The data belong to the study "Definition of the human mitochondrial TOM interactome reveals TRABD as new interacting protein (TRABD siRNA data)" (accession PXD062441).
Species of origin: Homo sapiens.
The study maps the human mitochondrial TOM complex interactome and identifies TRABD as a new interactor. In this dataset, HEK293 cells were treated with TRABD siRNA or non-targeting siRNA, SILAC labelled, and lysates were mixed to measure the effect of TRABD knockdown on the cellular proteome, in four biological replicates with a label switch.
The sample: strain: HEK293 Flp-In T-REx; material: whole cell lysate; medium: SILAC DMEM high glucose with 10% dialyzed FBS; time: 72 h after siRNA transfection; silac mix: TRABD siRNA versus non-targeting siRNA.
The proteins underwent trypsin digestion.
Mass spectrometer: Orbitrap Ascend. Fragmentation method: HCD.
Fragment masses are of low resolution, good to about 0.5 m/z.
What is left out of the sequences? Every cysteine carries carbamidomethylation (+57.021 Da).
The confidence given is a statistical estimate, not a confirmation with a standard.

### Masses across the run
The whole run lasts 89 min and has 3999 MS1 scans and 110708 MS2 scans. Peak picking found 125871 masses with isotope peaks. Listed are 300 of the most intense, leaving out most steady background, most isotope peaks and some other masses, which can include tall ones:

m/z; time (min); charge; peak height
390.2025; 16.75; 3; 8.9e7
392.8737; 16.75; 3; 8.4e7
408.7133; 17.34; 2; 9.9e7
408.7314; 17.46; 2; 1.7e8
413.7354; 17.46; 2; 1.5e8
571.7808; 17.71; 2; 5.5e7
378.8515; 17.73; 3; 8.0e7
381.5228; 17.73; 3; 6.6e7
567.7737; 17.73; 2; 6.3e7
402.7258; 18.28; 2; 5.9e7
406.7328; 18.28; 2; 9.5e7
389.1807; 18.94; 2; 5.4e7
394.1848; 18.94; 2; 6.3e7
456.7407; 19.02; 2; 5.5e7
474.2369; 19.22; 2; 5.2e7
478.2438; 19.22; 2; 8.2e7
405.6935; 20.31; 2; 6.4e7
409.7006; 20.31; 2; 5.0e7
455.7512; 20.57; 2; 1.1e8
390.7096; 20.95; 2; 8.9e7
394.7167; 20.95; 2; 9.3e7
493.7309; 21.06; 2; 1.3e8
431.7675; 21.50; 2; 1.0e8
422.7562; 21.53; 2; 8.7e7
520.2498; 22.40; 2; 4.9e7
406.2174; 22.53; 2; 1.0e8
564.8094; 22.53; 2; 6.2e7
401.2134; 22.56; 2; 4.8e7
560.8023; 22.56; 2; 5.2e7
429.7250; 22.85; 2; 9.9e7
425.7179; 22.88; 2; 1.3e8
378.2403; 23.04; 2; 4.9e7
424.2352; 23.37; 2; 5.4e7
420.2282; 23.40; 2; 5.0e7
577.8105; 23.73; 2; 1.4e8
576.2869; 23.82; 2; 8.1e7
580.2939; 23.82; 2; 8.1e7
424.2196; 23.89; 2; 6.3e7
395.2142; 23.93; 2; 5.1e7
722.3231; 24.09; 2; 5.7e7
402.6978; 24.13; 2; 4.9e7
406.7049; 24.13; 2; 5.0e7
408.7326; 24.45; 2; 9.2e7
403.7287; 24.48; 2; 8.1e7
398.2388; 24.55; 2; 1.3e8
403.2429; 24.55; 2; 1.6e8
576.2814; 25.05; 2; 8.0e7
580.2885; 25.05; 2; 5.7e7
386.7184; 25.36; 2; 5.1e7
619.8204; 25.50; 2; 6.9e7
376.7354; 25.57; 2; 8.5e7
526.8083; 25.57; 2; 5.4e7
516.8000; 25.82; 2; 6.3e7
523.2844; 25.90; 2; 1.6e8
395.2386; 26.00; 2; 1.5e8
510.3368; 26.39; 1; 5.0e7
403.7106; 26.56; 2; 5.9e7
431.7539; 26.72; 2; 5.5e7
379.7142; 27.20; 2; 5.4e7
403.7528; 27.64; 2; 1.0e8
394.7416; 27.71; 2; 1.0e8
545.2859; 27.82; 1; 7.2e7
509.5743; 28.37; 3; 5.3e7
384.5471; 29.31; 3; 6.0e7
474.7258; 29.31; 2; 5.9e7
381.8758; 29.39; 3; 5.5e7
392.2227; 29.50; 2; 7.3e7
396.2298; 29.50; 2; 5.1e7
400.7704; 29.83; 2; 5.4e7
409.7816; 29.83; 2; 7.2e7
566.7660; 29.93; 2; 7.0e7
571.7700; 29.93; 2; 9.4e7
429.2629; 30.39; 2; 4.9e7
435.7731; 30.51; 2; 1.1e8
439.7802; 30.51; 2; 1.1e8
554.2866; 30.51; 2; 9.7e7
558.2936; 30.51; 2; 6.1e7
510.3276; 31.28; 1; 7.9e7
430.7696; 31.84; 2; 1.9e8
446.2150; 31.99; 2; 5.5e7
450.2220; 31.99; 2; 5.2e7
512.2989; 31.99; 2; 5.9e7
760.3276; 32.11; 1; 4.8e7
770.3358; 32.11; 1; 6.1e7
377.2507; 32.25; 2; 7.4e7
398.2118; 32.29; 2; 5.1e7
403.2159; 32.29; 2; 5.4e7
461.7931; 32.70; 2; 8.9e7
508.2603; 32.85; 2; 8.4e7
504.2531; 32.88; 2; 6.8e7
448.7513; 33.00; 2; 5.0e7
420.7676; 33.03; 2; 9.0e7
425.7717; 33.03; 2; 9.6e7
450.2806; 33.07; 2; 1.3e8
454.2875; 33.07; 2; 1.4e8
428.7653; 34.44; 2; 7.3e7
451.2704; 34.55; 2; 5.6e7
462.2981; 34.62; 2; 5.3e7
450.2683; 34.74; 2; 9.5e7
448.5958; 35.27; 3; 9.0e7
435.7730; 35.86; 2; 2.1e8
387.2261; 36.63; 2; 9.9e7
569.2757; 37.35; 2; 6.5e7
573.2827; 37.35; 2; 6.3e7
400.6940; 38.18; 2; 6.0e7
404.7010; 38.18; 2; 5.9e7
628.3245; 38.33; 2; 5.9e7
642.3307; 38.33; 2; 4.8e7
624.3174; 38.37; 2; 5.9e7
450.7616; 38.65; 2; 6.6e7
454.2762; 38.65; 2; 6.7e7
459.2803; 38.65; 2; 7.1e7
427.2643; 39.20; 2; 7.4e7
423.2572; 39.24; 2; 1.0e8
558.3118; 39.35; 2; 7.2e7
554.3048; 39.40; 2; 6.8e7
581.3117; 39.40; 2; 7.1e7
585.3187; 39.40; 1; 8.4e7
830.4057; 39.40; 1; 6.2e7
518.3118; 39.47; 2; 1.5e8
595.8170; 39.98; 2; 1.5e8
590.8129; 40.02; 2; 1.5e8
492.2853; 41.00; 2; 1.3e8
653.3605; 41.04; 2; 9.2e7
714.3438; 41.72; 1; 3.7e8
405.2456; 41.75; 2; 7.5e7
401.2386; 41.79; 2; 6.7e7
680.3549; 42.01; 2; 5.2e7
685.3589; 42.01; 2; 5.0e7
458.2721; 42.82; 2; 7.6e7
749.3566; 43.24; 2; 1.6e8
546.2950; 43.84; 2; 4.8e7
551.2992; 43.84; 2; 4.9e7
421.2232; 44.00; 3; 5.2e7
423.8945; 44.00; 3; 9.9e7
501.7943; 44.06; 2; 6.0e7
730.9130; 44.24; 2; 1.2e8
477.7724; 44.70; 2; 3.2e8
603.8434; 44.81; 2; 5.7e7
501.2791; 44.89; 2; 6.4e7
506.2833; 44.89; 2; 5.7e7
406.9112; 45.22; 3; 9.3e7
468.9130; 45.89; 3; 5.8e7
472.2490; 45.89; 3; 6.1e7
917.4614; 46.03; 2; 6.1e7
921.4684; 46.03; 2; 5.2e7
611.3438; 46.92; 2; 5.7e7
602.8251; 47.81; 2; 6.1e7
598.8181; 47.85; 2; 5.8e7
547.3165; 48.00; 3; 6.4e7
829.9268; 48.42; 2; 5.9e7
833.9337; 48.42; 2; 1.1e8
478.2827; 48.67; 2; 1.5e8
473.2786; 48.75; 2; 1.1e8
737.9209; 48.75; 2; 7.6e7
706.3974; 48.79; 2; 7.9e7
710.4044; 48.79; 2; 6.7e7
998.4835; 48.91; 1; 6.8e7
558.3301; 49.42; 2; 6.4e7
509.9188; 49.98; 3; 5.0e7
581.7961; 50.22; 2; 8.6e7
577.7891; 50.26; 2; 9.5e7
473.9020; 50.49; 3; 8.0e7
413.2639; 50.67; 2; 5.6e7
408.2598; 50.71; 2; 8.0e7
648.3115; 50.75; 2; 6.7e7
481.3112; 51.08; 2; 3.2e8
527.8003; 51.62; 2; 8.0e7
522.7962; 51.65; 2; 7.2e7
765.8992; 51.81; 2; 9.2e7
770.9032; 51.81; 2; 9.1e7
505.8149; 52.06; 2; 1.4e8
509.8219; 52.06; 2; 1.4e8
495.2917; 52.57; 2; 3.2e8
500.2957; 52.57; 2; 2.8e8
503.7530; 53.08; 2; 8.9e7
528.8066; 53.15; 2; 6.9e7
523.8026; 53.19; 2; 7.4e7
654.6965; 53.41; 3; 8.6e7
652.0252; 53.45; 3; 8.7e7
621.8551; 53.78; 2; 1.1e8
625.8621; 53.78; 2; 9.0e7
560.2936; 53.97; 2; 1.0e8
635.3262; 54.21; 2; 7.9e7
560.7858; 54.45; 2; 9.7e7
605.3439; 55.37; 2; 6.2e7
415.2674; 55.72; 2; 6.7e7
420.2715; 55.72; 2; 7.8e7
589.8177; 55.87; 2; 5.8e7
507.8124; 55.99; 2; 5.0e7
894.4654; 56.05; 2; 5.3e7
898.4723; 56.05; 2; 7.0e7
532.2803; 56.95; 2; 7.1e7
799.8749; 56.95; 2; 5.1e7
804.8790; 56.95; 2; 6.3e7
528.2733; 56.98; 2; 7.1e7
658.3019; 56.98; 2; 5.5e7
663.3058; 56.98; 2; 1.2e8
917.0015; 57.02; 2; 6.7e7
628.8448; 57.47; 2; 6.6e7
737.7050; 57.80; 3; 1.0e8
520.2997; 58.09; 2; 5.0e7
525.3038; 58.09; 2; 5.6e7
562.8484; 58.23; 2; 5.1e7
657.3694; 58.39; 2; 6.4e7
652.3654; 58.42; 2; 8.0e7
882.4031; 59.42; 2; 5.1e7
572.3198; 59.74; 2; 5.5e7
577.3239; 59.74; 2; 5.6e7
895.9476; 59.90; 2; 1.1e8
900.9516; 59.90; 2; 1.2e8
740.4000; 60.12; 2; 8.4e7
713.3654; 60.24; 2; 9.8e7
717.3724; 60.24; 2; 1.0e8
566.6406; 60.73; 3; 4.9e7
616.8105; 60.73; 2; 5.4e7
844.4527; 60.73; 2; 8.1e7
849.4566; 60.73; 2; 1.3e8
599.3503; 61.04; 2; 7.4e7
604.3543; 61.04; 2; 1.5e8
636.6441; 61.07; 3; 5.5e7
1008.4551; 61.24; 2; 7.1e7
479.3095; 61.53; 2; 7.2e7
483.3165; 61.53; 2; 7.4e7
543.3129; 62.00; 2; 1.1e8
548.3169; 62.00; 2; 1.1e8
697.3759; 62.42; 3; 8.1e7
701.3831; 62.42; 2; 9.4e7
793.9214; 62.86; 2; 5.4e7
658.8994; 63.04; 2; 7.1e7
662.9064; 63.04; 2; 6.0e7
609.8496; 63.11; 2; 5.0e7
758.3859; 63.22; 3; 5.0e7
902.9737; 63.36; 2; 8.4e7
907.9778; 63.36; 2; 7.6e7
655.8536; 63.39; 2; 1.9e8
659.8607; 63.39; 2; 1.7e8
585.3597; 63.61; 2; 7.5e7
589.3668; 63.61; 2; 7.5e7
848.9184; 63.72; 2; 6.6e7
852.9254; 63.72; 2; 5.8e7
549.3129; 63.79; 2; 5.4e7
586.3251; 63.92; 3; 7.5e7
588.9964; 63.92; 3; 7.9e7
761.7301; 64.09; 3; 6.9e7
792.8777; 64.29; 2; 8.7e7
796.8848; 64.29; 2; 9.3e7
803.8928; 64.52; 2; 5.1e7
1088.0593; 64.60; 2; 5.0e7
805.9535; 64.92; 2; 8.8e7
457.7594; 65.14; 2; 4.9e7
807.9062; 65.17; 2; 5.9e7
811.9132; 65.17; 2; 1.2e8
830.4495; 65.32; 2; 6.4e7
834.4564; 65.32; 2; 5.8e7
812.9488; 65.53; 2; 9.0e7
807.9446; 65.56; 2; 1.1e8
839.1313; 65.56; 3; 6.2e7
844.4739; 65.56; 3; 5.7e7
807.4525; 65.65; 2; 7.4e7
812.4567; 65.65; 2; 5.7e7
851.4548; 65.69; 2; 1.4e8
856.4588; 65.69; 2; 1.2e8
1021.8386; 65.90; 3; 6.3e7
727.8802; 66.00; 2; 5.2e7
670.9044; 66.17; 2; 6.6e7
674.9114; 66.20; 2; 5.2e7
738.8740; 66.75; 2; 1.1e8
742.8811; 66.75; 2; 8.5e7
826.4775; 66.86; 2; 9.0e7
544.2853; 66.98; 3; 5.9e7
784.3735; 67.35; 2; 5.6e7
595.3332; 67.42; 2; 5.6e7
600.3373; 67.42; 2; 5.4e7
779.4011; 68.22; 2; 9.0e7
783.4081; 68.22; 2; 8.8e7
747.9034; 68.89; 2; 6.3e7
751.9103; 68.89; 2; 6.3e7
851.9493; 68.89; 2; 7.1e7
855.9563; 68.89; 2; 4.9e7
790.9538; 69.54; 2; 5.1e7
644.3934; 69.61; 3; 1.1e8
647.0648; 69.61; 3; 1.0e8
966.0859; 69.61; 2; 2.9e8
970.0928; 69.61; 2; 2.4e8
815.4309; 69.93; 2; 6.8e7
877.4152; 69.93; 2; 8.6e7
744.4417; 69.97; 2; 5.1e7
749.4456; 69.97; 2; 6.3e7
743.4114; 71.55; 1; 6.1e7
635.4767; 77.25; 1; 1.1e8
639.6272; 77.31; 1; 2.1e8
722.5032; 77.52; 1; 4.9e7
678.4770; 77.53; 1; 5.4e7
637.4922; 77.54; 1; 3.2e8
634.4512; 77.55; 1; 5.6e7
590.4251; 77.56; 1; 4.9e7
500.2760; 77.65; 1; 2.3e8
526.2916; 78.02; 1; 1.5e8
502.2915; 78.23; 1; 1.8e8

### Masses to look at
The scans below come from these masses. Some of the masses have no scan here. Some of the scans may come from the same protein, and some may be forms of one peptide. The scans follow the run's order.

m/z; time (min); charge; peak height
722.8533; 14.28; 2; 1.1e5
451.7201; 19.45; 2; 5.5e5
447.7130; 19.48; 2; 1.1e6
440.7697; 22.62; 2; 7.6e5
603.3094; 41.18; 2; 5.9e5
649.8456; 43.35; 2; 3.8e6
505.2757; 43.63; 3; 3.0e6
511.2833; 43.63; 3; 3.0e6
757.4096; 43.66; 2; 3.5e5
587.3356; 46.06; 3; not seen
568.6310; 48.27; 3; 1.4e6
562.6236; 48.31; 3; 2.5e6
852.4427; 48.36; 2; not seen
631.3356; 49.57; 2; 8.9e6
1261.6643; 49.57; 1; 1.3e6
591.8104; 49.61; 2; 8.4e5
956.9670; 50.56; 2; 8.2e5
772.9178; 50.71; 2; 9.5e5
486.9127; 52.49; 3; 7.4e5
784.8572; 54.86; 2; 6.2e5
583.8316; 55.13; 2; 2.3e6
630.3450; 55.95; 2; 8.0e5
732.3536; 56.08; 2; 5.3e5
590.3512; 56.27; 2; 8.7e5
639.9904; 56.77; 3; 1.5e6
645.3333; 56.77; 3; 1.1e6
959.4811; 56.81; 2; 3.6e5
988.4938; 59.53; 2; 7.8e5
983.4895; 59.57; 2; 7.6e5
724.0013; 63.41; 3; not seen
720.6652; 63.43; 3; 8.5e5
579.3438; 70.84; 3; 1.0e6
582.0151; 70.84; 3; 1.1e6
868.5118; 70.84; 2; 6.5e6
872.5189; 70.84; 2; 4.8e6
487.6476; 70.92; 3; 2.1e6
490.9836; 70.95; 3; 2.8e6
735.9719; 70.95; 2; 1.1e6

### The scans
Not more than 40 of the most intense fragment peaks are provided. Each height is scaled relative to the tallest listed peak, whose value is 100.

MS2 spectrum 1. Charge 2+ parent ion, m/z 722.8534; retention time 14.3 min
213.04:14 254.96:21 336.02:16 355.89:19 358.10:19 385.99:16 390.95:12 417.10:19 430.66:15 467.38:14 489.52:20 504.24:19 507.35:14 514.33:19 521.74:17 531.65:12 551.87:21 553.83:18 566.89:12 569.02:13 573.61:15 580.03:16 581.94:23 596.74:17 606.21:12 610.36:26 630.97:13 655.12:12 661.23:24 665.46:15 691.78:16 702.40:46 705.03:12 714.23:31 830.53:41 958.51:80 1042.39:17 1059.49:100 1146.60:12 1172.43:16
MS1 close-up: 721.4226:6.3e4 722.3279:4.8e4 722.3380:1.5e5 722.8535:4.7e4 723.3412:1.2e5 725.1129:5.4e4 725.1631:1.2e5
Match: GSQITQQSTNQSR(+10.01) 0.99
Annotated peaks: y4 (514.33), y6 (702.40), y7 (830.53), y8 (958.51), y9 (1059.49), y10 (1172.43), precursor-H2O++ (714.23)

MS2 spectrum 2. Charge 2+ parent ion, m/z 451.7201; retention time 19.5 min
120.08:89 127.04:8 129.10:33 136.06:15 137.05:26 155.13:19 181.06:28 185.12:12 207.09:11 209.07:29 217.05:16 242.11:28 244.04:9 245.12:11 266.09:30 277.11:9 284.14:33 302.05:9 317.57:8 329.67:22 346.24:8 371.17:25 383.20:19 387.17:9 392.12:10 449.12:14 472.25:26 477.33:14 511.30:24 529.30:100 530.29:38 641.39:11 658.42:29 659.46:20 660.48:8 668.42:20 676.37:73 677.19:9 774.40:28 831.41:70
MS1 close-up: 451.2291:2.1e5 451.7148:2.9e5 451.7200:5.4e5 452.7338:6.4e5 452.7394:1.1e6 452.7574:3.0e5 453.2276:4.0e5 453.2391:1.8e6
Match: AGDEFVEK(+8.01) 0.99
Annotated peaks: y1 (155.13), y2 (284.14), y3 (383.20), y4 (530.29), y6 (774.40), y7 (831.41), b2 (129.10), b3 (244.04), y1-H2O (137.05), y5-H2O (641.39), y4++ or y2-H2O (266.09), immonium F (120.08)

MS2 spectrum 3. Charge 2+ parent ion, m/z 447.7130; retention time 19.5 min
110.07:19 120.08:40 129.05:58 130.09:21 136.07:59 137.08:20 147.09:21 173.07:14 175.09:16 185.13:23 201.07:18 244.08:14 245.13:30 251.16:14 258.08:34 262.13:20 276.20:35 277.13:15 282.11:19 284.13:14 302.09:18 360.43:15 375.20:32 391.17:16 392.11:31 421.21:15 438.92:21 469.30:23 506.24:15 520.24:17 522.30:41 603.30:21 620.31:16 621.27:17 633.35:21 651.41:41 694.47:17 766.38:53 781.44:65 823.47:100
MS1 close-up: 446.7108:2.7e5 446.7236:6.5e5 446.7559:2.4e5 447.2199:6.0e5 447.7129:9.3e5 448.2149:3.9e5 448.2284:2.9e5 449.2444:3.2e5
Relative to scan 2, the neutral mass is about 8.01 Da lighter. The peaks in common include that scan's b2 and b3. Shifted by that mass: scan 2's y1 to 147.09, y2 to 276.20, y3 to 375.20, y4 to 522.30, y6 to 766.38.
Match: AGDEFVEK 0.99
Annotated peaks: y1 (147.09), y2 (276.20), y3 (375.20), y4 (522.30), y5 (651.41), y6 (766.38), y7 (823.47), b2 (129.05), b3 (244.08), b5 (520.24), y5-H2O (633.35), precursor-H2O++ (438.92), immonium F (120.08)

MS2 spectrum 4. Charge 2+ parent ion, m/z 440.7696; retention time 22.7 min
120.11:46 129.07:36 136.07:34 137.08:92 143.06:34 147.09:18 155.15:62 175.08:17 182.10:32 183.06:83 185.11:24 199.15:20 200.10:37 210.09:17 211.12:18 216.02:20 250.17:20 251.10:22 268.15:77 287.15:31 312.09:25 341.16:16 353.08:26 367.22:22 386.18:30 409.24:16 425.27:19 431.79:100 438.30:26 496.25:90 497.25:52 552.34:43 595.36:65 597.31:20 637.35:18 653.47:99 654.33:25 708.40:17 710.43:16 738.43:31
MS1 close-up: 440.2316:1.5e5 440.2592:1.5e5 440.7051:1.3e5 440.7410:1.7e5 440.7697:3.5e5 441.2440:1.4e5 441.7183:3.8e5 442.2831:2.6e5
Match: QVTNAVLK(+8.01) 0.99
Annotated peaks: y1 (155.15), y2 (268.15), y3 (367.22), y4 (438.30), y5 (552.34), y6 (653.47), y1-H2O (137.08), y2-H2O (250.17), y2-NH3 (251.10), b2-H2O (210.09), b2-NH3 (211.12), b3-NH3 (312.09), b4-H2O (425.27), b5-H2O (496.25), b7-H2O (708.40), a2 (200.10), precursor-H2O++ (431.79), y6 13C (654.33)

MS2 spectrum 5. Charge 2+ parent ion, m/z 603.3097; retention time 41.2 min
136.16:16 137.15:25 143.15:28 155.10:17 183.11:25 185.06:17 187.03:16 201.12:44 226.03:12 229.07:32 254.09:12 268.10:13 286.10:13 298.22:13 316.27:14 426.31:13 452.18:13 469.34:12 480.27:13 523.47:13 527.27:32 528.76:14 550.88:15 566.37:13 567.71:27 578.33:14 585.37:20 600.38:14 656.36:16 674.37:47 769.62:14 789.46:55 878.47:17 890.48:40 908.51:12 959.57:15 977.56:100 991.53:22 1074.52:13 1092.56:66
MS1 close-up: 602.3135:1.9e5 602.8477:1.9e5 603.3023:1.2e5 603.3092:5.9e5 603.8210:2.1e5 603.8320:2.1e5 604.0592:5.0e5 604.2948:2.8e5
Match: LDSTDFTGTIK(+8.01) 0.99
Annotated peaks: y1 (155.10), y2 (268.10), y4 (426.31), y5 (527.27), y6 (674.37), y7 (789.46), y8 (890.48), y9 (977.56), y10 (1092.56), b2 (229.07), b3 (316.27), y1-H2O (137.15), y6-H2O (656.36), y9-H2O (959.57), y9-H2O++ (480.27), y10-H2O (1074.52), b3-H2O (298.22), a2 (201.12)

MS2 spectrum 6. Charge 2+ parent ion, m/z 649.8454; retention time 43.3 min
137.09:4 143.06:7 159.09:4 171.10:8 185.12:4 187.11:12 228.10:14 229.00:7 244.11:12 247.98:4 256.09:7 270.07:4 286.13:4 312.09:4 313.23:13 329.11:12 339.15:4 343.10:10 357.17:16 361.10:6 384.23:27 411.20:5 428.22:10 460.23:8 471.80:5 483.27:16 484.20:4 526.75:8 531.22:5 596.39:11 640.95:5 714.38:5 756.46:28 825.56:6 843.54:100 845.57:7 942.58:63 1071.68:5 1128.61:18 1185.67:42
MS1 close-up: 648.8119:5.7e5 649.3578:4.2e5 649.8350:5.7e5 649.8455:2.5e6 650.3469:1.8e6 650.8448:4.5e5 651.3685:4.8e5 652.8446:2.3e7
Match: LGGEVSCLVAGTK(+8.01) 0.99
Annotated peaks: y2 (256.09), y3 (313.23), y4 (384.23), y5 (483.27), y6 (596.39), y7 (756.46), y8 (843.54), y9 (942.58), y9++ (471.80), y10 (1071.68), y11 (1128.61), y12 (1185.67), b2 (171.10), b3 (228.10), b4 (357.17), y1-H2O (137.09), y8-H2O (825.56), b4-H2O (339.15), a2 (143.06), a4 (329.11), a5 (428.22), precursor-H2O++ (640.95), y5 13C (484.20)

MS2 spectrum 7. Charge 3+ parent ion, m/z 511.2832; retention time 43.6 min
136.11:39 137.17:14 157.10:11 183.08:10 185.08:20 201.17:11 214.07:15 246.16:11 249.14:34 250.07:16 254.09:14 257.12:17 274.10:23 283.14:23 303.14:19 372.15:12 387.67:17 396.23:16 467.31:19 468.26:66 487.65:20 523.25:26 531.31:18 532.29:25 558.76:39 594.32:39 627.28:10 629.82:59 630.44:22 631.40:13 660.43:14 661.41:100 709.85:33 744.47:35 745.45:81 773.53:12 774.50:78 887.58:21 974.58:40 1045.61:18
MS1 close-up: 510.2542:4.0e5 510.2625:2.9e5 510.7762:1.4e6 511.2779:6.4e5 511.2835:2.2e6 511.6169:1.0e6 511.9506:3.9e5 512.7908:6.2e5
Match: LCAAAASILGK(+8.01)PADR(+10.01) 0.99
Annotated peaks: y1 (185.08), y4 (468.26), y6 (661.41), y7 (774.50), y7++ (387.67), y8 (887.58), y9 (974.58), y9++ (487.65), y10 (1045.61), y10++ (523.25), y11++ (558.76), y12++ (594.32), y13++ (629.82), y14++ (709.85), b2 (274.10), y2-NH3 (283.14), b7-H2O (627.28), a2 (246.16)

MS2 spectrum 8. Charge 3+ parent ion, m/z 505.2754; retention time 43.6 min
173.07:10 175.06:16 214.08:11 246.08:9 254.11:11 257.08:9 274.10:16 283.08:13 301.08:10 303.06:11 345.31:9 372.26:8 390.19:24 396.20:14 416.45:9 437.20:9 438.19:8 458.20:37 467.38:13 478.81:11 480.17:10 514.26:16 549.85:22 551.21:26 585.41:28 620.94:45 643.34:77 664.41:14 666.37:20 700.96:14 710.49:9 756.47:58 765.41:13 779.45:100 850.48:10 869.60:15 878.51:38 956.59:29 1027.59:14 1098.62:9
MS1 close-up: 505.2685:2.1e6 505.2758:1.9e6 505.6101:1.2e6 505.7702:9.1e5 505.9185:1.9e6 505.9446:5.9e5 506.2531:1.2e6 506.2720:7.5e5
Against scan 7, this peptide measures about 18.02 Da lighter. Recurring here: that scan's b2. Moved by the same mass, divided by the ion's charge: that scan's y6 to 643.34, y7 to 756.47, y8 to 869.60, y9 to 956.59, y9++ to 478.81.
Match: LCAAAASILGKPADR 0.99
Annotated peaks: y1 (175.06), y4 (458.20), y6 (643.34), y7 (756.47), y8 (869.60), y9 (956.59), y9++ (478.81), y10 (1027.59), y10++ (514.26), y11 (1098.62), y11++ (549.85), y12++ (585.41), y13++ (620.94), y14++ (700.96), b2 (274.10), a2 (246.08)

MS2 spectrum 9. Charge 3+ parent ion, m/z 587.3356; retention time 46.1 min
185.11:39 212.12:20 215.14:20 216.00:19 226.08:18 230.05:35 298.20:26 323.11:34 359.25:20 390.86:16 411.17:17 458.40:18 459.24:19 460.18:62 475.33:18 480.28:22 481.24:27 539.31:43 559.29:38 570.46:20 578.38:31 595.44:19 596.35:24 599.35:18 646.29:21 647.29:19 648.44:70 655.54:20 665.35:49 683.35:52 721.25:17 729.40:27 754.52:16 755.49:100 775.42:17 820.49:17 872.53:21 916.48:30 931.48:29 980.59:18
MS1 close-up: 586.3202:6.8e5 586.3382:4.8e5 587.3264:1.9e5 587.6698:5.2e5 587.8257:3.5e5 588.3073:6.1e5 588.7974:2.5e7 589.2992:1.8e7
Match: SPLLAGGSPPQPVVPAHK(+8.01) 0.99
Annotated peaks: y4 (460.18), y5 (559.29), y7 (755.49), y9 (980.59), b2 (185.11), b3 (298.20), b4 (411.17), b7 (596.35), b8 (683.35), b9++ (390.86), b7-H2O (578.38), b8-H2O (665.35), b6 or y10++ (539.31)

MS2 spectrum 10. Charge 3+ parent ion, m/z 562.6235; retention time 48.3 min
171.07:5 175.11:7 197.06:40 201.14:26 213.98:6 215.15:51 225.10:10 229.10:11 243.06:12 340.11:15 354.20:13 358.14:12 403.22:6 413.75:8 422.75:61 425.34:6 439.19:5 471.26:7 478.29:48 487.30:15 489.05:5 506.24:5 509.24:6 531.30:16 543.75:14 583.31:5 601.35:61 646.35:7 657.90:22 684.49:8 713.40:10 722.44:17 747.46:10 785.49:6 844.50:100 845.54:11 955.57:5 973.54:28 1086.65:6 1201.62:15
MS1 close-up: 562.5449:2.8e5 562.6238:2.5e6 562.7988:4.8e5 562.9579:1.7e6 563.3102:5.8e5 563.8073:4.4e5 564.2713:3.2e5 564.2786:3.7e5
Match: EIEIDIEPTDKVER 0.99
Annotated peaks: y1 (175.11), y3 (403.22), y4 (531.30), y5 (646.35), y6 (747.46), y7 (844.50), y7++ (422.75), y8 (973.54), y8++ (487.30), y9 (1086.65), y9++ (543.75), y10 (1201.62), y10++ (601.35), y11++ (657.90), y11+++ (439.19), y12++ (722.44), b2 (243.06), b6 (713.40), y7-H2O++ (413.75), y8-H2O (955.57), y8-H2O++ (478.29), b2-H2O (225.10), b3-H2O (354.20), b5-NH3 (583.31), a2 (215.15), y7 13C (845.54)

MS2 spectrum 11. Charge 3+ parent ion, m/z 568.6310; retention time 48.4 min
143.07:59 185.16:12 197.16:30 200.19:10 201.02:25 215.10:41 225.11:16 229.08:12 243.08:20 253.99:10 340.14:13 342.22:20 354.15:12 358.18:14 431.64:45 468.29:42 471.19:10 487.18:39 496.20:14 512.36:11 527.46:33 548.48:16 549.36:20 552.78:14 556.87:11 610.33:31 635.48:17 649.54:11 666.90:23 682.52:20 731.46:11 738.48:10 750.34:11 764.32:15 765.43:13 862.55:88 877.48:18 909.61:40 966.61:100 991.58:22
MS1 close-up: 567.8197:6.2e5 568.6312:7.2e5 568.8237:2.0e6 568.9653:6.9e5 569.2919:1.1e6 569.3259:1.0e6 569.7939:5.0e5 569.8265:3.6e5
Relative to scan 10, this peptide measures about 18.02 Da heavier. Recurring here: that scan's b2. Moved by the same mass, divided by the ion's charge: scan 10's y4 to 549.36, y7 to 862.55, y7++ to 431.64, y8 to 991.58, y8++ to 496.20.
Match: EIEIDIEPTDK(+8.01)VER(+10.01) 0.99
Annotated peaks: y1 (185.16), y4 (549.36), y7 (862.55), y7++ (431.64), y8 (991.58), y8++ (496.20), y9++ (552.78), y10++ (610.33), y11++ (666.90), y12++ (731.46), b2 (243.08), b2-H2O (225.11), b3-H2O (354.15), a2 (215.10)

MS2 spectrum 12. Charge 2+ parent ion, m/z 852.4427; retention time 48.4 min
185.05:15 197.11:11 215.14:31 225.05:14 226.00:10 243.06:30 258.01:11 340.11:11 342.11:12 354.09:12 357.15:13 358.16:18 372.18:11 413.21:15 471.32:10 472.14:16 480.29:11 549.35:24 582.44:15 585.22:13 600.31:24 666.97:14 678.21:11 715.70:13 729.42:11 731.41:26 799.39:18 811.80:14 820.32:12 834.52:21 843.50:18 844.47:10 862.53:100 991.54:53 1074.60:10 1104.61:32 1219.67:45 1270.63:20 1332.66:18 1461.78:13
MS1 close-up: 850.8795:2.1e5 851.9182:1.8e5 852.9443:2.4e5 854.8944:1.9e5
Same neutral mass as scan 11, in a different charge state and at about the same time. Recurring here: that scan's b2, y1, y4, y7, y8, y11++ and y12++.
Match: EIEIDIEPTDK(+8.01)VER(+10.01) 0.99
Annotated peaks: y1 (185.05), y3 (413.21), y4 (549.35), y7 (862.53), y8 (991.54), y9 (1104.61), y10 (1219.67), y11 (1332.66), y11++ (666.97), y12 (1461.78), y12++ (731.41), b2 (243.06), b3 (372.18), b5 (600.31), b2-H2O (225.05), b3-H2O (354.09), a2 (215.14), precursor-H2O++ (843.50)

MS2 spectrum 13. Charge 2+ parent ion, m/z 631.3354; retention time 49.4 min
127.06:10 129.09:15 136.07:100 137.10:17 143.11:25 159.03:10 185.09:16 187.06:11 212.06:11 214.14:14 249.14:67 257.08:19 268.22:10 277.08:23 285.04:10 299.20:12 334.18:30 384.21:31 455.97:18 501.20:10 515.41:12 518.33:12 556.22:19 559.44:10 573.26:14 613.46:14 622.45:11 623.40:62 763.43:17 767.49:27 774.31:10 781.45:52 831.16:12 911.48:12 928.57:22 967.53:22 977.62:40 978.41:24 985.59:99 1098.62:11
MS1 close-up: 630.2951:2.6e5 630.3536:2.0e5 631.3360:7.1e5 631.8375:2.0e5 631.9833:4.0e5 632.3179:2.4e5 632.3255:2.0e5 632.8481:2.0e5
Match: YLGFGTPSNLGK(+8.01) 0.99
Annotated peaks: y2 (212.06), y6 (623.40), y8 (781.45), y9 (928.57), y10 (985.59), y11 (1098.62), b2 (277.08), b3 (334.18), y8-H2O (763.43), y9-NH3 (911.48), y9-H2O++ (455.97), y10-H2O (967.53), a2 (249.14), precursor-H2O++ (622.45)

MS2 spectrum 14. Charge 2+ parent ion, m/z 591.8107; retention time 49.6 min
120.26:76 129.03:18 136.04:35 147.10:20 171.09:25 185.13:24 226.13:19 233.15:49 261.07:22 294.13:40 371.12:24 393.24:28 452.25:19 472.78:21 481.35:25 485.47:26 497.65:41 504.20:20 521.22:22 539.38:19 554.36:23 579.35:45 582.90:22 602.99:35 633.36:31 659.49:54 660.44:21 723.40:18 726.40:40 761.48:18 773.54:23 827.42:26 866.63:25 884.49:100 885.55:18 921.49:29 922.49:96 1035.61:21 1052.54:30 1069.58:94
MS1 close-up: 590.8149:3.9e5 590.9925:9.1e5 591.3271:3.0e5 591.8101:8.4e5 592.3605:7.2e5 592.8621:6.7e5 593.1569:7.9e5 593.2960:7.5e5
Match: IGQGTFGEVFK 0.99
Annotated peaks: y1 (147.10), y2 (294.13), y3 (393.24), y5 (579.35), y6 (726.40), y7 (827.42), y8 (884.49), y10 (1069.58), b2 (171.09), y1-H2O (129.03), y4-H2O (504.20), y10-NH3 (1052.54), precursor-H2O++ (582.90), immonium F (120.26), y8 13C (885.55)

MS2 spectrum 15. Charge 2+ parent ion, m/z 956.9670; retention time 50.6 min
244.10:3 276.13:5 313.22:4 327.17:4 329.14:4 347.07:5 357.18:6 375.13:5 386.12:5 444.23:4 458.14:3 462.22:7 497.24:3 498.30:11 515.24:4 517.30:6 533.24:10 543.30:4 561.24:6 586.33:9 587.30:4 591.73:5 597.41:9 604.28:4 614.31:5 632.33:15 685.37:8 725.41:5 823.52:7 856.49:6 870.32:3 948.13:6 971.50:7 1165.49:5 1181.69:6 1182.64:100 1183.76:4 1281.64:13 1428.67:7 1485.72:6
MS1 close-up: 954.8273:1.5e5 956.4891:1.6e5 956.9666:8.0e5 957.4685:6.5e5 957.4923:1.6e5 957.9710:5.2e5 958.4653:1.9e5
Match: AAVDAGFVPNDMQVGQTGK(+8.01) 0.99
Annotated peaks: y3 (313.22), y5 (498.30), y6 (597.41), y7 (725.41), y8 (856.49), y9 (971.50), y10++ (543.30), y11 (1182.64), y11++ (591.73), y12 (1281.64), y13 (1428.67), y14 (1485.72), b4 (357.18), b7 (632.33), y11-NH3 (1165.49), b7-H2O (614.31), a4 (329.14), a7 (604.28), precursor-H2O++ (948.13), y11 13C (1183.76)

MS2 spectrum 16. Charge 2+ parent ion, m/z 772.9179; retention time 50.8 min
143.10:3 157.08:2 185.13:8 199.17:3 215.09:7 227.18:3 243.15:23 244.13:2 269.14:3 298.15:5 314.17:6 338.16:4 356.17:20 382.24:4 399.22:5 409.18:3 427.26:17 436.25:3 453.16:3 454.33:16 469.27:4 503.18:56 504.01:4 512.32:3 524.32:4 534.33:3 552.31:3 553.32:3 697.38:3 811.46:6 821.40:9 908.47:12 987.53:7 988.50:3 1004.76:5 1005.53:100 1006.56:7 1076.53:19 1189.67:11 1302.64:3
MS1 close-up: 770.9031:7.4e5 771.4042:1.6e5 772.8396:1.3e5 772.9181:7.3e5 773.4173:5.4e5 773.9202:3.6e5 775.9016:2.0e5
Match: IEILAPPNGSVPGDR(+10.01) 0.99
Annotated peaks: y1 (185.13), y4 (454.33), y5 (553.32), y7 (697.38), y8 (811.46), y9 (908.47), y10 (1005.53), y10++ (503.18), y11 (1076.53), y12 (1189.67), y13 (1302.64), b2 (243.15), b3 (356.17), b4 (469.27), y4-H2O (436.25), y10-H2O (987.53), b3-H2O (338.16), a2 (215.09), a5 (512.32), y10 13C (1006.56)

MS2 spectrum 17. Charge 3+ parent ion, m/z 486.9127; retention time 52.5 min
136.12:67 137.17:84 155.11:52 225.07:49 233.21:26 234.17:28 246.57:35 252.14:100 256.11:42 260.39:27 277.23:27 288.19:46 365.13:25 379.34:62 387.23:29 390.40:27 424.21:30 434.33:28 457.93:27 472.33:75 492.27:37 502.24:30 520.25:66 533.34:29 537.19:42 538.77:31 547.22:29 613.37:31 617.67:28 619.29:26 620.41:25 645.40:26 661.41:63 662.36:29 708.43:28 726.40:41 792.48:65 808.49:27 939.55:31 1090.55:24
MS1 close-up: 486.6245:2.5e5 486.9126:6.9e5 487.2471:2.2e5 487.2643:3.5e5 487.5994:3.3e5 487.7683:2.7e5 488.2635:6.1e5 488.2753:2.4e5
Match: SHSAHFFEFLTK(+8.01) 0.99
Annotated peaks: y1 (155.11), y2 (256.11), y5 (645.40), y6 (792.48), y7 (939.55), y8++ (538.77), y10++ (617.67), y11+++ (457.93), b2 (225.07), b5 (520.25), b8++ (472.33), b9 (1090.55), y1-H2O (137.17), b4-H2O (365.13), b5-H2O (502.24)

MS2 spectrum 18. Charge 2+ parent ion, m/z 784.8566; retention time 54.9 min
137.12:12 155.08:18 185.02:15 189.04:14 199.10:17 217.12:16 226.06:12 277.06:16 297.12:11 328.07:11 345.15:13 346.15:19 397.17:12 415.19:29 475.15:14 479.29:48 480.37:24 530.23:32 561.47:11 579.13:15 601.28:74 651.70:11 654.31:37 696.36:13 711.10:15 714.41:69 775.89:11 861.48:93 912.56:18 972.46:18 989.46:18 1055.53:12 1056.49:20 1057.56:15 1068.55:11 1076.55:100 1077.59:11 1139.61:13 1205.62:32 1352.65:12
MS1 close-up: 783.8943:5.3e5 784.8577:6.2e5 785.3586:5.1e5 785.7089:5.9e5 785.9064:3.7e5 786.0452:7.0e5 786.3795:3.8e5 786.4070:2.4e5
Match: ESFESQFLADTER(+10.01) 0.99
Annotated peaks: y1 (185.02), y3 (415.19), y4 (530.23), y5 (601.28), y6 (714.41), y7 (861.48), y8 (989.46), y9 (1076.55), y10 (1205.62), y11 (1352.65), b2 (217.12), y2-NH3 (297.12), y3-H2O (397.17), y6-H2O (696.36), y8-NH3 (972.46), b2-H2O (199.10), b3-H2O (346.15), b4-H2O (475.15), a2 (189.04), precursor-H2O++ (775.89), y9 13C (1077.59)

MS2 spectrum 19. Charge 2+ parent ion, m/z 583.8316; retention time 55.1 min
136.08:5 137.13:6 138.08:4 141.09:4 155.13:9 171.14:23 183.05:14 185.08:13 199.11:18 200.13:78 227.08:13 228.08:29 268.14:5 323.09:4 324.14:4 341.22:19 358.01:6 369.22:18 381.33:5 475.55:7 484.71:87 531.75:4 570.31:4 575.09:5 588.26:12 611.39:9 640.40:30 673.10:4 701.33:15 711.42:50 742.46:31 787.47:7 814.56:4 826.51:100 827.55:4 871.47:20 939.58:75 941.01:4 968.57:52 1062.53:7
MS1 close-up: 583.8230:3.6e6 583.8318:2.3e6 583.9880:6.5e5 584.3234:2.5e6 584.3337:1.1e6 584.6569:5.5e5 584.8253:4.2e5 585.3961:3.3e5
Match: VVPEMTEILK(+8.01) 0.99
Annotated peaks: y1 (155.13), y3 (381.33), y5 (611.39), y6 (742.46), y7 (871.47), y8 (968.57), y8++ (484.71), b2 (199.11), y1-H2O (137.13), a2 (171.14)

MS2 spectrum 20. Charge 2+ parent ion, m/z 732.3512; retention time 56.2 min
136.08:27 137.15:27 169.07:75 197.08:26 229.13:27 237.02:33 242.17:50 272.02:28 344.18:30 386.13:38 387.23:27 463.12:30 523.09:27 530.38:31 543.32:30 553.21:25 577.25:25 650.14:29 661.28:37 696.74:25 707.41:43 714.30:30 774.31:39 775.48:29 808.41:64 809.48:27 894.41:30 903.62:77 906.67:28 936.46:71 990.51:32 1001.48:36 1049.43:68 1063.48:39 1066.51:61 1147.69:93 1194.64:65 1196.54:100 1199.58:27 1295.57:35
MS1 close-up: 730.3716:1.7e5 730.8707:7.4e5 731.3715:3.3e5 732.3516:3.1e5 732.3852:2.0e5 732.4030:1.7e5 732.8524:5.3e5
Match: APVFLQFCDSGGR(+10.01) 0.99
Annotated peaks: y2 (242.17), y4 (386.13), y6 (661.28), y7 (808.41), y8 (936.46), y9 (1049.43), y10 (1196.54), y11 (1295.57), y12++ (696.74), b2 (169.07), y7 13C (809.48)

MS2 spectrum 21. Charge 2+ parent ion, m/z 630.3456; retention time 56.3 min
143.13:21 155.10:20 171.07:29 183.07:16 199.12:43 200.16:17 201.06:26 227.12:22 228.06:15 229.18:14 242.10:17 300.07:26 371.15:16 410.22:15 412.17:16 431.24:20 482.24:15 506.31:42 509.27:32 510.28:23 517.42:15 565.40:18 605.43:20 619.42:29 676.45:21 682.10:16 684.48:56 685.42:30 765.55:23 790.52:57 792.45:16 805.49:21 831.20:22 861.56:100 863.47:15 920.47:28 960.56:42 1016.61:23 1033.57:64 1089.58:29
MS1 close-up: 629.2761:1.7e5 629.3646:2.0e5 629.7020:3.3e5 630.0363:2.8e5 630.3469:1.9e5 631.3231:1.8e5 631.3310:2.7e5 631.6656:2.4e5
Match: LLNNWLTYSK(+8.01) 0.99
Annotated peaks: y1 (155.10), y2 (242.10), y4 (506.31), y5 (619.42), y6 (805.49), y8 (1033.57), y8++ (517.42), b2 (227.12), y8-NH3 (1016.61), a2 (199.12)

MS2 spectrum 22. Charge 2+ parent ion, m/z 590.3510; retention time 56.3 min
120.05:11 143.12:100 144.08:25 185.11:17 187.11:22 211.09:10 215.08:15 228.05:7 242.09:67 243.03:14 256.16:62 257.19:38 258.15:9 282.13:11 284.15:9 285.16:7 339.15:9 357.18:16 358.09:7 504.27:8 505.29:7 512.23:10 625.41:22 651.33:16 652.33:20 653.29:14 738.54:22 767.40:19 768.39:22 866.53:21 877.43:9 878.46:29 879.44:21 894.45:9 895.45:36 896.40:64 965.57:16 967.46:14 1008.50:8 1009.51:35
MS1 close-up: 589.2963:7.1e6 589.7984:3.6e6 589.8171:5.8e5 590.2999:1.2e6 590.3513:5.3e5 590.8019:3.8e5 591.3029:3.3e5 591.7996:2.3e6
Match: TLVQILTEPR(+10.01) 0.90
Annotated peaks: y1 (185.11), y2 (282.13), y4 (512.23), y5 (625.41), y6 (738.54), y7 (866.53), y8 (965.57), b2 (215.08), b6-NH3 (651.33), a2 (187.11)

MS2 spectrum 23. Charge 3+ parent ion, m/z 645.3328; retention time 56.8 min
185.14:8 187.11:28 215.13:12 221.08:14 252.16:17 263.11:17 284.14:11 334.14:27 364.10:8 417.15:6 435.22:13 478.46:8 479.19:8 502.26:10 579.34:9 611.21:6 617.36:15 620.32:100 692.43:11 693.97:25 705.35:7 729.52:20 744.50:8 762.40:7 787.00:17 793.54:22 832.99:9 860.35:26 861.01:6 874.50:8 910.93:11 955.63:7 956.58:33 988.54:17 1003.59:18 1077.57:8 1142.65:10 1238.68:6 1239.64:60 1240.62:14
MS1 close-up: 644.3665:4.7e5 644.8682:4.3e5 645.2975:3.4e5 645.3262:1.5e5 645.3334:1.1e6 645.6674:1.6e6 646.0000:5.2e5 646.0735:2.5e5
Match: ITFDAFPGEPDK(+8.01)ELNPK(+8.01) 0.99
Annotated peaks: y2 (252.16), y6 (744.50), y8 (956.58), y10 (1142.65), y11 (1239.64), y11++ (620.32), y12++ (693.97), y13++ (729.52), y14++ (787.00), y15++ (860.35), y16++ (910.93), b2 (215.13), y11-H2O++ (611.21), b15-H2O++ (832.99), a2 (187.11), a3 (334.14), y11 13C (1240.62)

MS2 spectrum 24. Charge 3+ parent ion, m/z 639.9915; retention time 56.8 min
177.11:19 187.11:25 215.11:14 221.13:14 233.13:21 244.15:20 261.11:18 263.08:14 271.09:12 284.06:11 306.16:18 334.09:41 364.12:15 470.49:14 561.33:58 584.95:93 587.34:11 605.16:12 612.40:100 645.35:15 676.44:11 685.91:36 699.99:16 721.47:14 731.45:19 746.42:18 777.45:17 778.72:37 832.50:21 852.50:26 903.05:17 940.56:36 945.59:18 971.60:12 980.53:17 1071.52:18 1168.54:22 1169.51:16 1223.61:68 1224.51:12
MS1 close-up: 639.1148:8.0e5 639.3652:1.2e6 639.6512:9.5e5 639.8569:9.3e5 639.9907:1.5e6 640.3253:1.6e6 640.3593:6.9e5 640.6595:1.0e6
Against scan 23, this peptide measures about 16.02 Da lighter. The peaks in common include scan 23's b2. Moved by the same mass, divided by the ion's charge: scan 23's y8 to 940.56, y11 to 1223.61, y11++ to 612.40, y12++ to 685.91, y13++ to 721.47.
Match: ITFDAFPGEPDKELNPK 0.99
Annotated peaks: y2 (244.15), y8 (940.56), y11 (1223.61), y11++ (612.40), y12++ (685.91), y13++ (721.47), y14++ (778.72), y15++ (852.50), y16++ (903.05), b2 (215.11), a2 (187.11), a3 (334.09), y11 13C (1224.51)

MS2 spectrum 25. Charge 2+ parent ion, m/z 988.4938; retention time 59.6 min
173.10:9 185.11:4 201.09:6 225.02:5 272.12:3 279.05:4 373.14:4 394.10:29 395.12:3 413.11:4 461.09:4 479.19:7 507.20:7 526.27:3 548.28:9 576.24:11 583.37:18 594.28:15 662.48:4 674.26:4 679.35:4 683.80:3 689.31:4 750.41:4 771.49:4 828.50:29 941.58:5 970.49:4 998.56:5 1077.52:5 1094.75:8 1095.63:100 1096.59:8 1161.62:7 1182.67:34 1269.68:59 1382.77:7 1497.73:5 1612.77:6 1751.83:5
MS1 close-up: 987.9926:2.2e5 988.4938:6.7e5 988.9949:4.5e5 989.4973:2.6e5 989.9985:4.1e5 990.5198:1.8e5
Match: SIYDDISSPGLGSTPLTSR(+10.01) 0.99
Annotated peaks: y1 (185.11), y2 (272.12), y3 (373.14), y5 (583.37), y7 (771.49), y8 (828.50), y9 (941.58), y10 (998.56), y11 (1095.63), y11++ (548.28), y12 (1182.67), y13 (1269.68), y14 (1382.77), y15 (1497.73), y16 (1612.77), b2 (201.09), b4 (479.19), b5 (594.28), y11-H2O (1077.52), b4-H2O (461.09), b5-H2O (576.24), b6-H2O (689.31), a2 (173.10), a6 (679.35), y11 13C (1096.59)

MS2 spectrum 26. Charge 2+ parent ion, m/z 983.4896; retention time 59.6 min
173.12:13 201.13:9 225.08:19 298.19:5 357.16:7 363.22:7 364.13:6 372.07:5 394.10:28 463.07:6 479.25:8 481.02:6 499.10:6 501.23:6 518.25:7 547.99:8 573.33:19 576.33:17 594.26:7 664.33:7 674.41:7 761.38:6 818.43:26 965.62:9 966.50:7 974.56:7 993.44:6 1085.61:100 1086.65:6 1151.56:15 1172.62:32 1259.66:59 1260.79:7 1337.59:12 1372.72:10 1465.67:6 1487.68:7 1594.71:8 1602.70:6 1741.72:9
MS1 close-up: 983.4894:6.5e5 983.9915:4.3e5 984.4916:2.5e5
Against scan 25, the neutral mass is about 10.01 Da lighter. Recurring here: scan 25's b2, b4 and b5. Moved by the same mass: that scan's y3 to 363.22, y5 to 573.33, y7 to 761.38, y8 to 818.43, y11 to 1085.61.
Match: SIYDDISSPGLGSTPLTSR 0.99
Annotated peaks: y3 (363.22), y5 (573.33), y6 (674.41), y7 (761.38), y8 (818.43), y11 (1085.61), y12 (1172.62), y13 (1259.66), y14 (1372.72), y15 (1487.68), y16 (1602.70), b2 (201.13), b4 (479.25), b5 (594.26), b5-H2O (576.33), a2 (173.12), precursor-H2O++ (974.56), y11 13C (1086.65), y13 13C (1260.79)

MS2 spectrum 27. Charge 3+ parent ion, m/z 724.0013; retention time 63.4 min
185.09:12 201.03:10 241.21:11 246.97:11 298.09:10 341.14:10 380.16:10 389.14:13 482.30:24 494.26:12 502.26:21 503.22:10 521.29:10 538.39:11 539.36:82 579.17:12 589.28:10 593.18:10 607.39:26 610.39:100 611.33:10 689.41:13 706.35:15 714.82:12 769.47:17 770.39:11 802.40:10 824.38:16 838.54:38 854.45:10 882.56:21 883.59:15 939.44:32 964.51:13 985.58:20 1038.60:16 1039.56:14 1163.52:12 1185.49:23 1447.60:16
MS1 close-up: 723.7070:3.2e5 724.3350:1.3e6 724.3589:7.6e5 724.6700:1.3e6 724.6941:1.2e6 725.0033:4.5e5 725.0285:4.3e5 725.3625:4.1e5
Match: EHINLGCDMDFDIAGPSIR(+10.01) 0.99
Annotated peaks: y1 (185.09), y2 (298.09), y4 (482.30), y5 (539.36), y6 (610.39), y8 (838.54), y9 (985.58), b3 (380.16), b4 (494.26), b5 (607.39), b7 (824.38), b8 (939.44), b10 (1185.49), b10++ (593.18), b12 (1447.60), y5-H2O (521.29), y7-NH3 (706.35), b5-H2O (589.28), y6 13C (611.33)

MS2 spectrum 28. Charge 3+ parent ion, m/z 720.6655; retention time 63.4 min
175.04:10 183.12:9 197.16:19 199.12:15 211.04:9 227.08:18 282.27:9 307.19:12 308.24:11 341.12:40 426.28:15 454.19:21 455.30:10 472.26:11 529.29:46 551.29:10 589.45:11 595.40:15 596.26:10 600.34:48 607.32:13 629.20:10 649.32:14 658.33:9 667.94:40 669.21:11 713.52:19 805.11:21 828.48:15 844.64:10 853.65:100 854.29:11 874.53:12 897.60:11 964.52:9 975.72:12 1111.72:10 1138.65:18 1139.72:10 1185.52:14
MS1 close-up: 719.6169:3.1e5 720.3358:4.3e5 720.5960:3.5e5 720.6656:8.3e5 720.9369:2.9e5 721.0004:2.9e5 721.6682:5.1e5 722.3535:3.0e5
Against scan 27, the neutral mass is about 10.01 Da lighter. Shared peaks include that scan's b5 and b10. Shifted by that mass: scan 27's y1 to 175.04, y4 to 472.26, y5 to 529.29, y6 to 600.34, y8 to 828.48.
Match: EHINLGCDMDFDIAGPSIR 0.99
Annotated peaks: y1 (175.04), y4 (472.26), y5 (529.29), y6 (600.34), y7 (713.52), y8 (828.48), y12++ (669.21), b5 (607.32), b10 (1185.52), y4-H2O (454.19)

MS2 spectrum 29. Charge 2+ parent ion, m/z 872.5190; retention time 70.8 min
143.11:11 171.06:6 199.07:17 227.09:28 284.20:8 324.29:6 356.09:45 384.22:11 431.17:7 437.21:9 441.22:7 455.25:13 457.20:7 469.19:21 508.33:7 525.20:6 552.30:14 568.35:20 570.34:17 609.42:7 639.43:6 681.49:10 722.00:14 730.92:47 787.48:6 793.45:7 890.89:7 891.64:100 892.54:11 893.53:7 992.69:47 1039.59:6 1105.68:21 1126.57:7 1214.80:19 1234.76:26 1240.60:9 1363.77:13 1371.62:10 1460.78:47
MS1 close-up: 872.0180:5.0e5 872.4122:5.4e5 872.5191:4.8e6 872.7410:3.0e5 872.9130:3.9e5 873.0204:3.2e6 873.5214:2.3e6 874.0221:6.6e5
Match: GLLPEELTPLILATQK(+8.01) 0.99
Annotated peaks: y3 (384.22), y4 (455.25), y5 (568.35), y6 (681.49), y8 (891.64), y9 (992.69), y10 (1105.68), y11 (1234.76), y12 (1363.77), y13 (1460.78), y13++ (730.92), y14++ (787.48), b2 (171.06), b3 (284.20), b6 (639.43), y4-H2O (437.21), y13-H2O++ (722.00), a2 (143.11), y8 13C (892.54)

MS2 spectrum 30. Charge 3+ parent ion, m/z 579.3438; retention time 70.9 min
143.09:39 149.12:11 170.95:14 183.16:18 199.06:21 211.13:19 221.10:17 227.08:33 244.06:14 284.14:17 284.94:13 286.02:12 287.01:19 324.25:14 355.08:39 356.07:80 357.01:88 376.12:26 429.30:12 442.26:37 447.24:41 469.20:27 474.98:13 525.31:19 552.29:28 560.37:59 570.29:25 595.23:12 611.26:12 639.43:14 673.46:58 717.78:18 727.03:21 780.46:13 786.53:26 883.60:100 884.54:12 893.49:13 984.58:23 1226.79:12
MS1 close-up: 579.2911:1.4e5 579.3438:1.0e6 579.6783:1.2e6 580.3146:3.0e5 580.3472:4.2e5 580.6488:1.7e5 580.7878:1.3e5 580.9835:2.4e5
Relative to scan 29, the neutral mass is about 8.01 Da lighter. Shared peaks include that scan's b3 and b6. Moved by the same mass: scan 29's y3 to 376.12, y4 to 447.24, y5 to 560.37, y6 to 673.46, y8 to 883.60.
Match: GLLPEELTPLILATQK 0.99
Annotated peaks: y3 (376.12), y4 (447.24), y5 (560.37), y6 (673.46), y7 (786.53), y8 (883.60), y8++ (442.26), y9 (984.58), y11 (1226.79), y13++ (727.03), b3 (284.14), b6 (639.43), y4-H2O (429.30), a2 (143.09), y8 13C (884.54)

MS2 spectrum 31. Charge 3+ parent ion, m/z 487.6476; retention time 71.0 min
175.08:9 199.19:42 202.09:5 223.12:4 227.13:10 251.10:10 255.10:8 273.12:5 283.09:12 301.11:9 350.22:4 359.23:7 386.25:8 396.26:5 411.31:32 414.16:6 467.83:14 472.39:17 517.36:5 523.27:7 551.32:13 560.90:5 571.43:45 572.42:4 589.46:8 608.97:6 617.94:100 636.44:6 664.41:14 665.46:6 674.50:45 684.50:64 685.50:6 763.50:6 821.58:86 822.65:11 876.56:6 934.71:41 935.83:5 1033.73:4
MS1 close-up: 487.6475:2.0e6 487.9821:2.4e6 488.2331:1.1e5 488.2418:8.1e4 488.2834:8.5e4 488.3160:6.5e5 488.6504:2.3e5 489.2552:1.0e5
Match: ILGGSVLHLVLALR 0.99
Annotated peaks: y1 (175.08), y3 (359.23), y4 (472.39), y5 (571.43), y6 (684.50), y7 (821.58), y7++ (411.31), y8 (934.71), y8++ (467.83), y9 (1033.73), y9++ (517.36), y10++ (560.90), y11++ (589.46), y12++ (617.94), y13++ (674.50), b2 (227.13), y12-H2O++ (608.97), a2 (199.19), y5 13C (572.42), y6 13C (685.50), y7 13C (822.65), y8 13C (935.83)

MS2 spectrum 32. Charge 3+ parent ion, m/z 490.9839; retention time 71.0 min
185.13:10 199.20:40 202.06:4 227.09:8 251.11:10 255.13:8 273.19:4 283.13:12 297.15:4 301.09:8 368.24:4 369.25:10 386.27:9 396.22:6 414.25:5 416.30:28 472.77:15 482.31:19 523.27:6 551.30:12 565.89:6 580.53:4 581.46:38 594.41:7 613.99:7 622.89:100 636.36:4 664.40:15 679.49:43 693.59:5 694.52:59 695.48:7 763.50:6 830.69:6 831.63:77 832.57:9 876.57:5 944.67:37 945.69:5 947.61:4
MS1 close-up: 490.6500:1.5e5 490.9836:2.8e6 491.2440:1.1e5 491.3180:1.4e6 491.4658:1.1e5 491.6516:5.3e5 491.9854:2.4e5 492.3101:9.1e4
Against scan 31, the neutral mass is about 10.01 Da heavier. Recurring here: scan 31's b2. Moved by the same mass: scan 31's y1 to 185.13, y3 to 369.25, y4 to 482.31, y5 to 581.46, y6 to 694.52.
Match: ILGGSVLHLVLALR(+10.01) 0.99
Annotated peaks: y1 (185.13), y3 (369.25), y4 (482.31), y5 (581.46), y6 (694.52), y7 (831.63), y7++ (416.30), y8 (944.67), y8++ (472.77), y10++ (565.89), y11++ (594.41), y12++ (622.89), y13++ (679.49), b2 (227.09), y12-H2O++ (613.99), a2 (199.20), y6 13C (695.48), y7 13C (832.57), y8 13C (945.69)

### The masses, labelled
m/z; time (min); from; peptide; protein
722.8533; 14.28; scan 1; GSQITQQSTNQSR(+10.01); CDK9
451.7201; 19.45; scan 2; AGDEFVEK(+8.01); HADH
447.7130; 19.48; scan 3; AGDEFVEK; HADH
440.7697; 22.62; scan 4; QVTNAVLK(+8.01); CUL1
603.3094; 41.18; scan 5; LDSTDFTGTIK(+8.01); TFRC
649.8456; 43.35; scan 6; LGGEVSCLVAGTK(+8.01); ETFA
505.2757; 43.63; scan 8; LCAAAASILGKPADR; DDT (or a close relative)
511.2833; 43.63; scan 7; LCAAAASILGK(+8.01)PADR(+10.01); DDT (or a close relative)
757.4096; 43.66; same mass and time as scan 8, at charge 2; LCAAAASILGKPADR; DDT (or a close relative)
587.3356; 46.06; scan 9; SPLLAGGSPPQPVVPAHK(+8.01); NUP35
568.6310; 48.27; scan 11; EIEIDIEPTDK(+8.01)VER(+10.01); NEDD8
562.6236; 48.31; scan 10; EIEIDIEPTDKVER; NEDD8
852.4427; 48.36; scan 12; EIEIDIEPTDK(+8.01)VER(+10.01); NEDD8
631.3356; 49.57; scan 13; YLGFGTPSNLGK(+8.01); CLPX
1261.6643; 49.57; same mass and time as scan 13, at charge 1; YLGFGTPSNLGK(+8.01); CLPX
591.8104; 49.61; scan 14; IGQGTFGEVFK; CDK9
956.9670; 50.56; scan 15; AAVDAGFVPNDMQVGQTGK(+8.01); ETFA
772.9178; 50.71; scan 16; IEILAPPNGSVPGDR(+10.01); AIMP1
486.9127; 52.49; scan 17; SHSAHFFEFLTK(+8.01); DDT (or a close relative)
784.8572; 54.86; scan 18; ESFESQFLADTER(+10.01); CUL1
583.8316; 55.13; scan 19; VVPEMTEILK(+8.01); ETFA
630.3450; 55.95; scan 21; LLNNWLTYSK(+8.01); PPP1R10
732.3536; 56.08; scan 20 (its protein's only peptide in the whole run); APVFLQFCDSGGR(+10.01); TMEM259 (rests on one peptide)
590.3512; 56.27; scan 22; TLVQILTEPR(+10.01); CLPX
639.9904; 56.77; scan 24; ITFDAFPGEPDKELNPK; AIMP1
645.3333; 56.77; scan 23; ITFDAFPGEPDK(+8.01)ELNPK(+8.01); AIMP1
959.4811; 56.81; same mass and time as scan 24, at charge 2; ITFDAFPGEPDKELNPK; AIMP1
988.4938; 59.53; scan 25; SIYDDISSPGLGSTPLTSR(+10.01); NUP35
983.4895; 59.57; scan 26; SIYDDISSPGLGSTPLTSR; NUP35
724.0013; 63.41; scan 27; EHINLGCDMDFDIAGPSIR(+10.01); VDAC1
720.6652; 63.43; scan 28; EHINLGCDMDFDIAGPSIR; VDAC1
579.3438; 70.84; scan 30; GLLPEELTPLILATQK; ETFA
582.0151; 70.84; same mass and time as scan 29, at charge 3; GLLPEELTPLILATQK(+8.01); ETFA
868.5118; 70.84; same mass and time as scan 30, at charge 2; GLLPEELTPLILATQK; ETFA
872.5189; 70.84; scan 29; GLLPEELTPLILATQK(+8.01); ETFA
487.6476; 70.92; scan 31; ILGGSVLHLVLALR; NEDD8
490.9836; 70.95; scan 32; ILGGSVLHLVLALR(+10.01); NEDD8
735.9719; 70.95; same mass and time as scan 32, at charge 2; ILGGSVLHLVLALR(+10.01); NEDD8

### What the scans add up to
- Scans 1 and 14: 2 peptides of Cyclin-dependent kinase 9 (CDK9, P50750). These scans cover residues 25-35 and 346-358 of its 372 residues.
- Scans 4 and 18: 2 peptides of Cullin-1 (CUL1, Q13616). These scans cover residues 178-185 and 230-242 of its 776 residues.
- Scans 6, 15, 19, 29 and 30: 4 peptides of Electron transfer flavoprotein subunit alpha, mitochondrial (ETFA, P13804). These scans cover residues 47-59, 86-101, 250-268 and 322-331 of its 333 residues.
- Scans 7, 8 and 17: 2 peptides of D-dopachrome decarboxylase (DDT, P30046). These scans cover residues 23-37 and 76-87 of its 118 residues. Each could also come from a close relative.
- Scans 9, 25 and 26: 2 peptides of Nucleoporin NUP35 (NUP35, Q8NFH5). These scans cover residues 66-83 and 93-111 of its 326 residues.
- Scans 10, 11, 12, 31 and 32: 2 peptides of Ubiquitin-like protein NEDD8 (NEDD8, Q15843). These scans cover residues 12-25 and 61-74 of its 81 residues.
- Scans 13 and 22: 2 peptides of ATP-dependent clpX-like chaperone, mitochondrial (CLPX, O76031). These scans cover residues 438-449 and 513-522 of its 633 residues.
- Scans 16, 23 and 24: 2 peptides of Aminoacyl tRNA synthase complex-interacting multifunctional protein 1 (AIMP1, Q12904). These scans cover residues 236-267 of its 312 residues.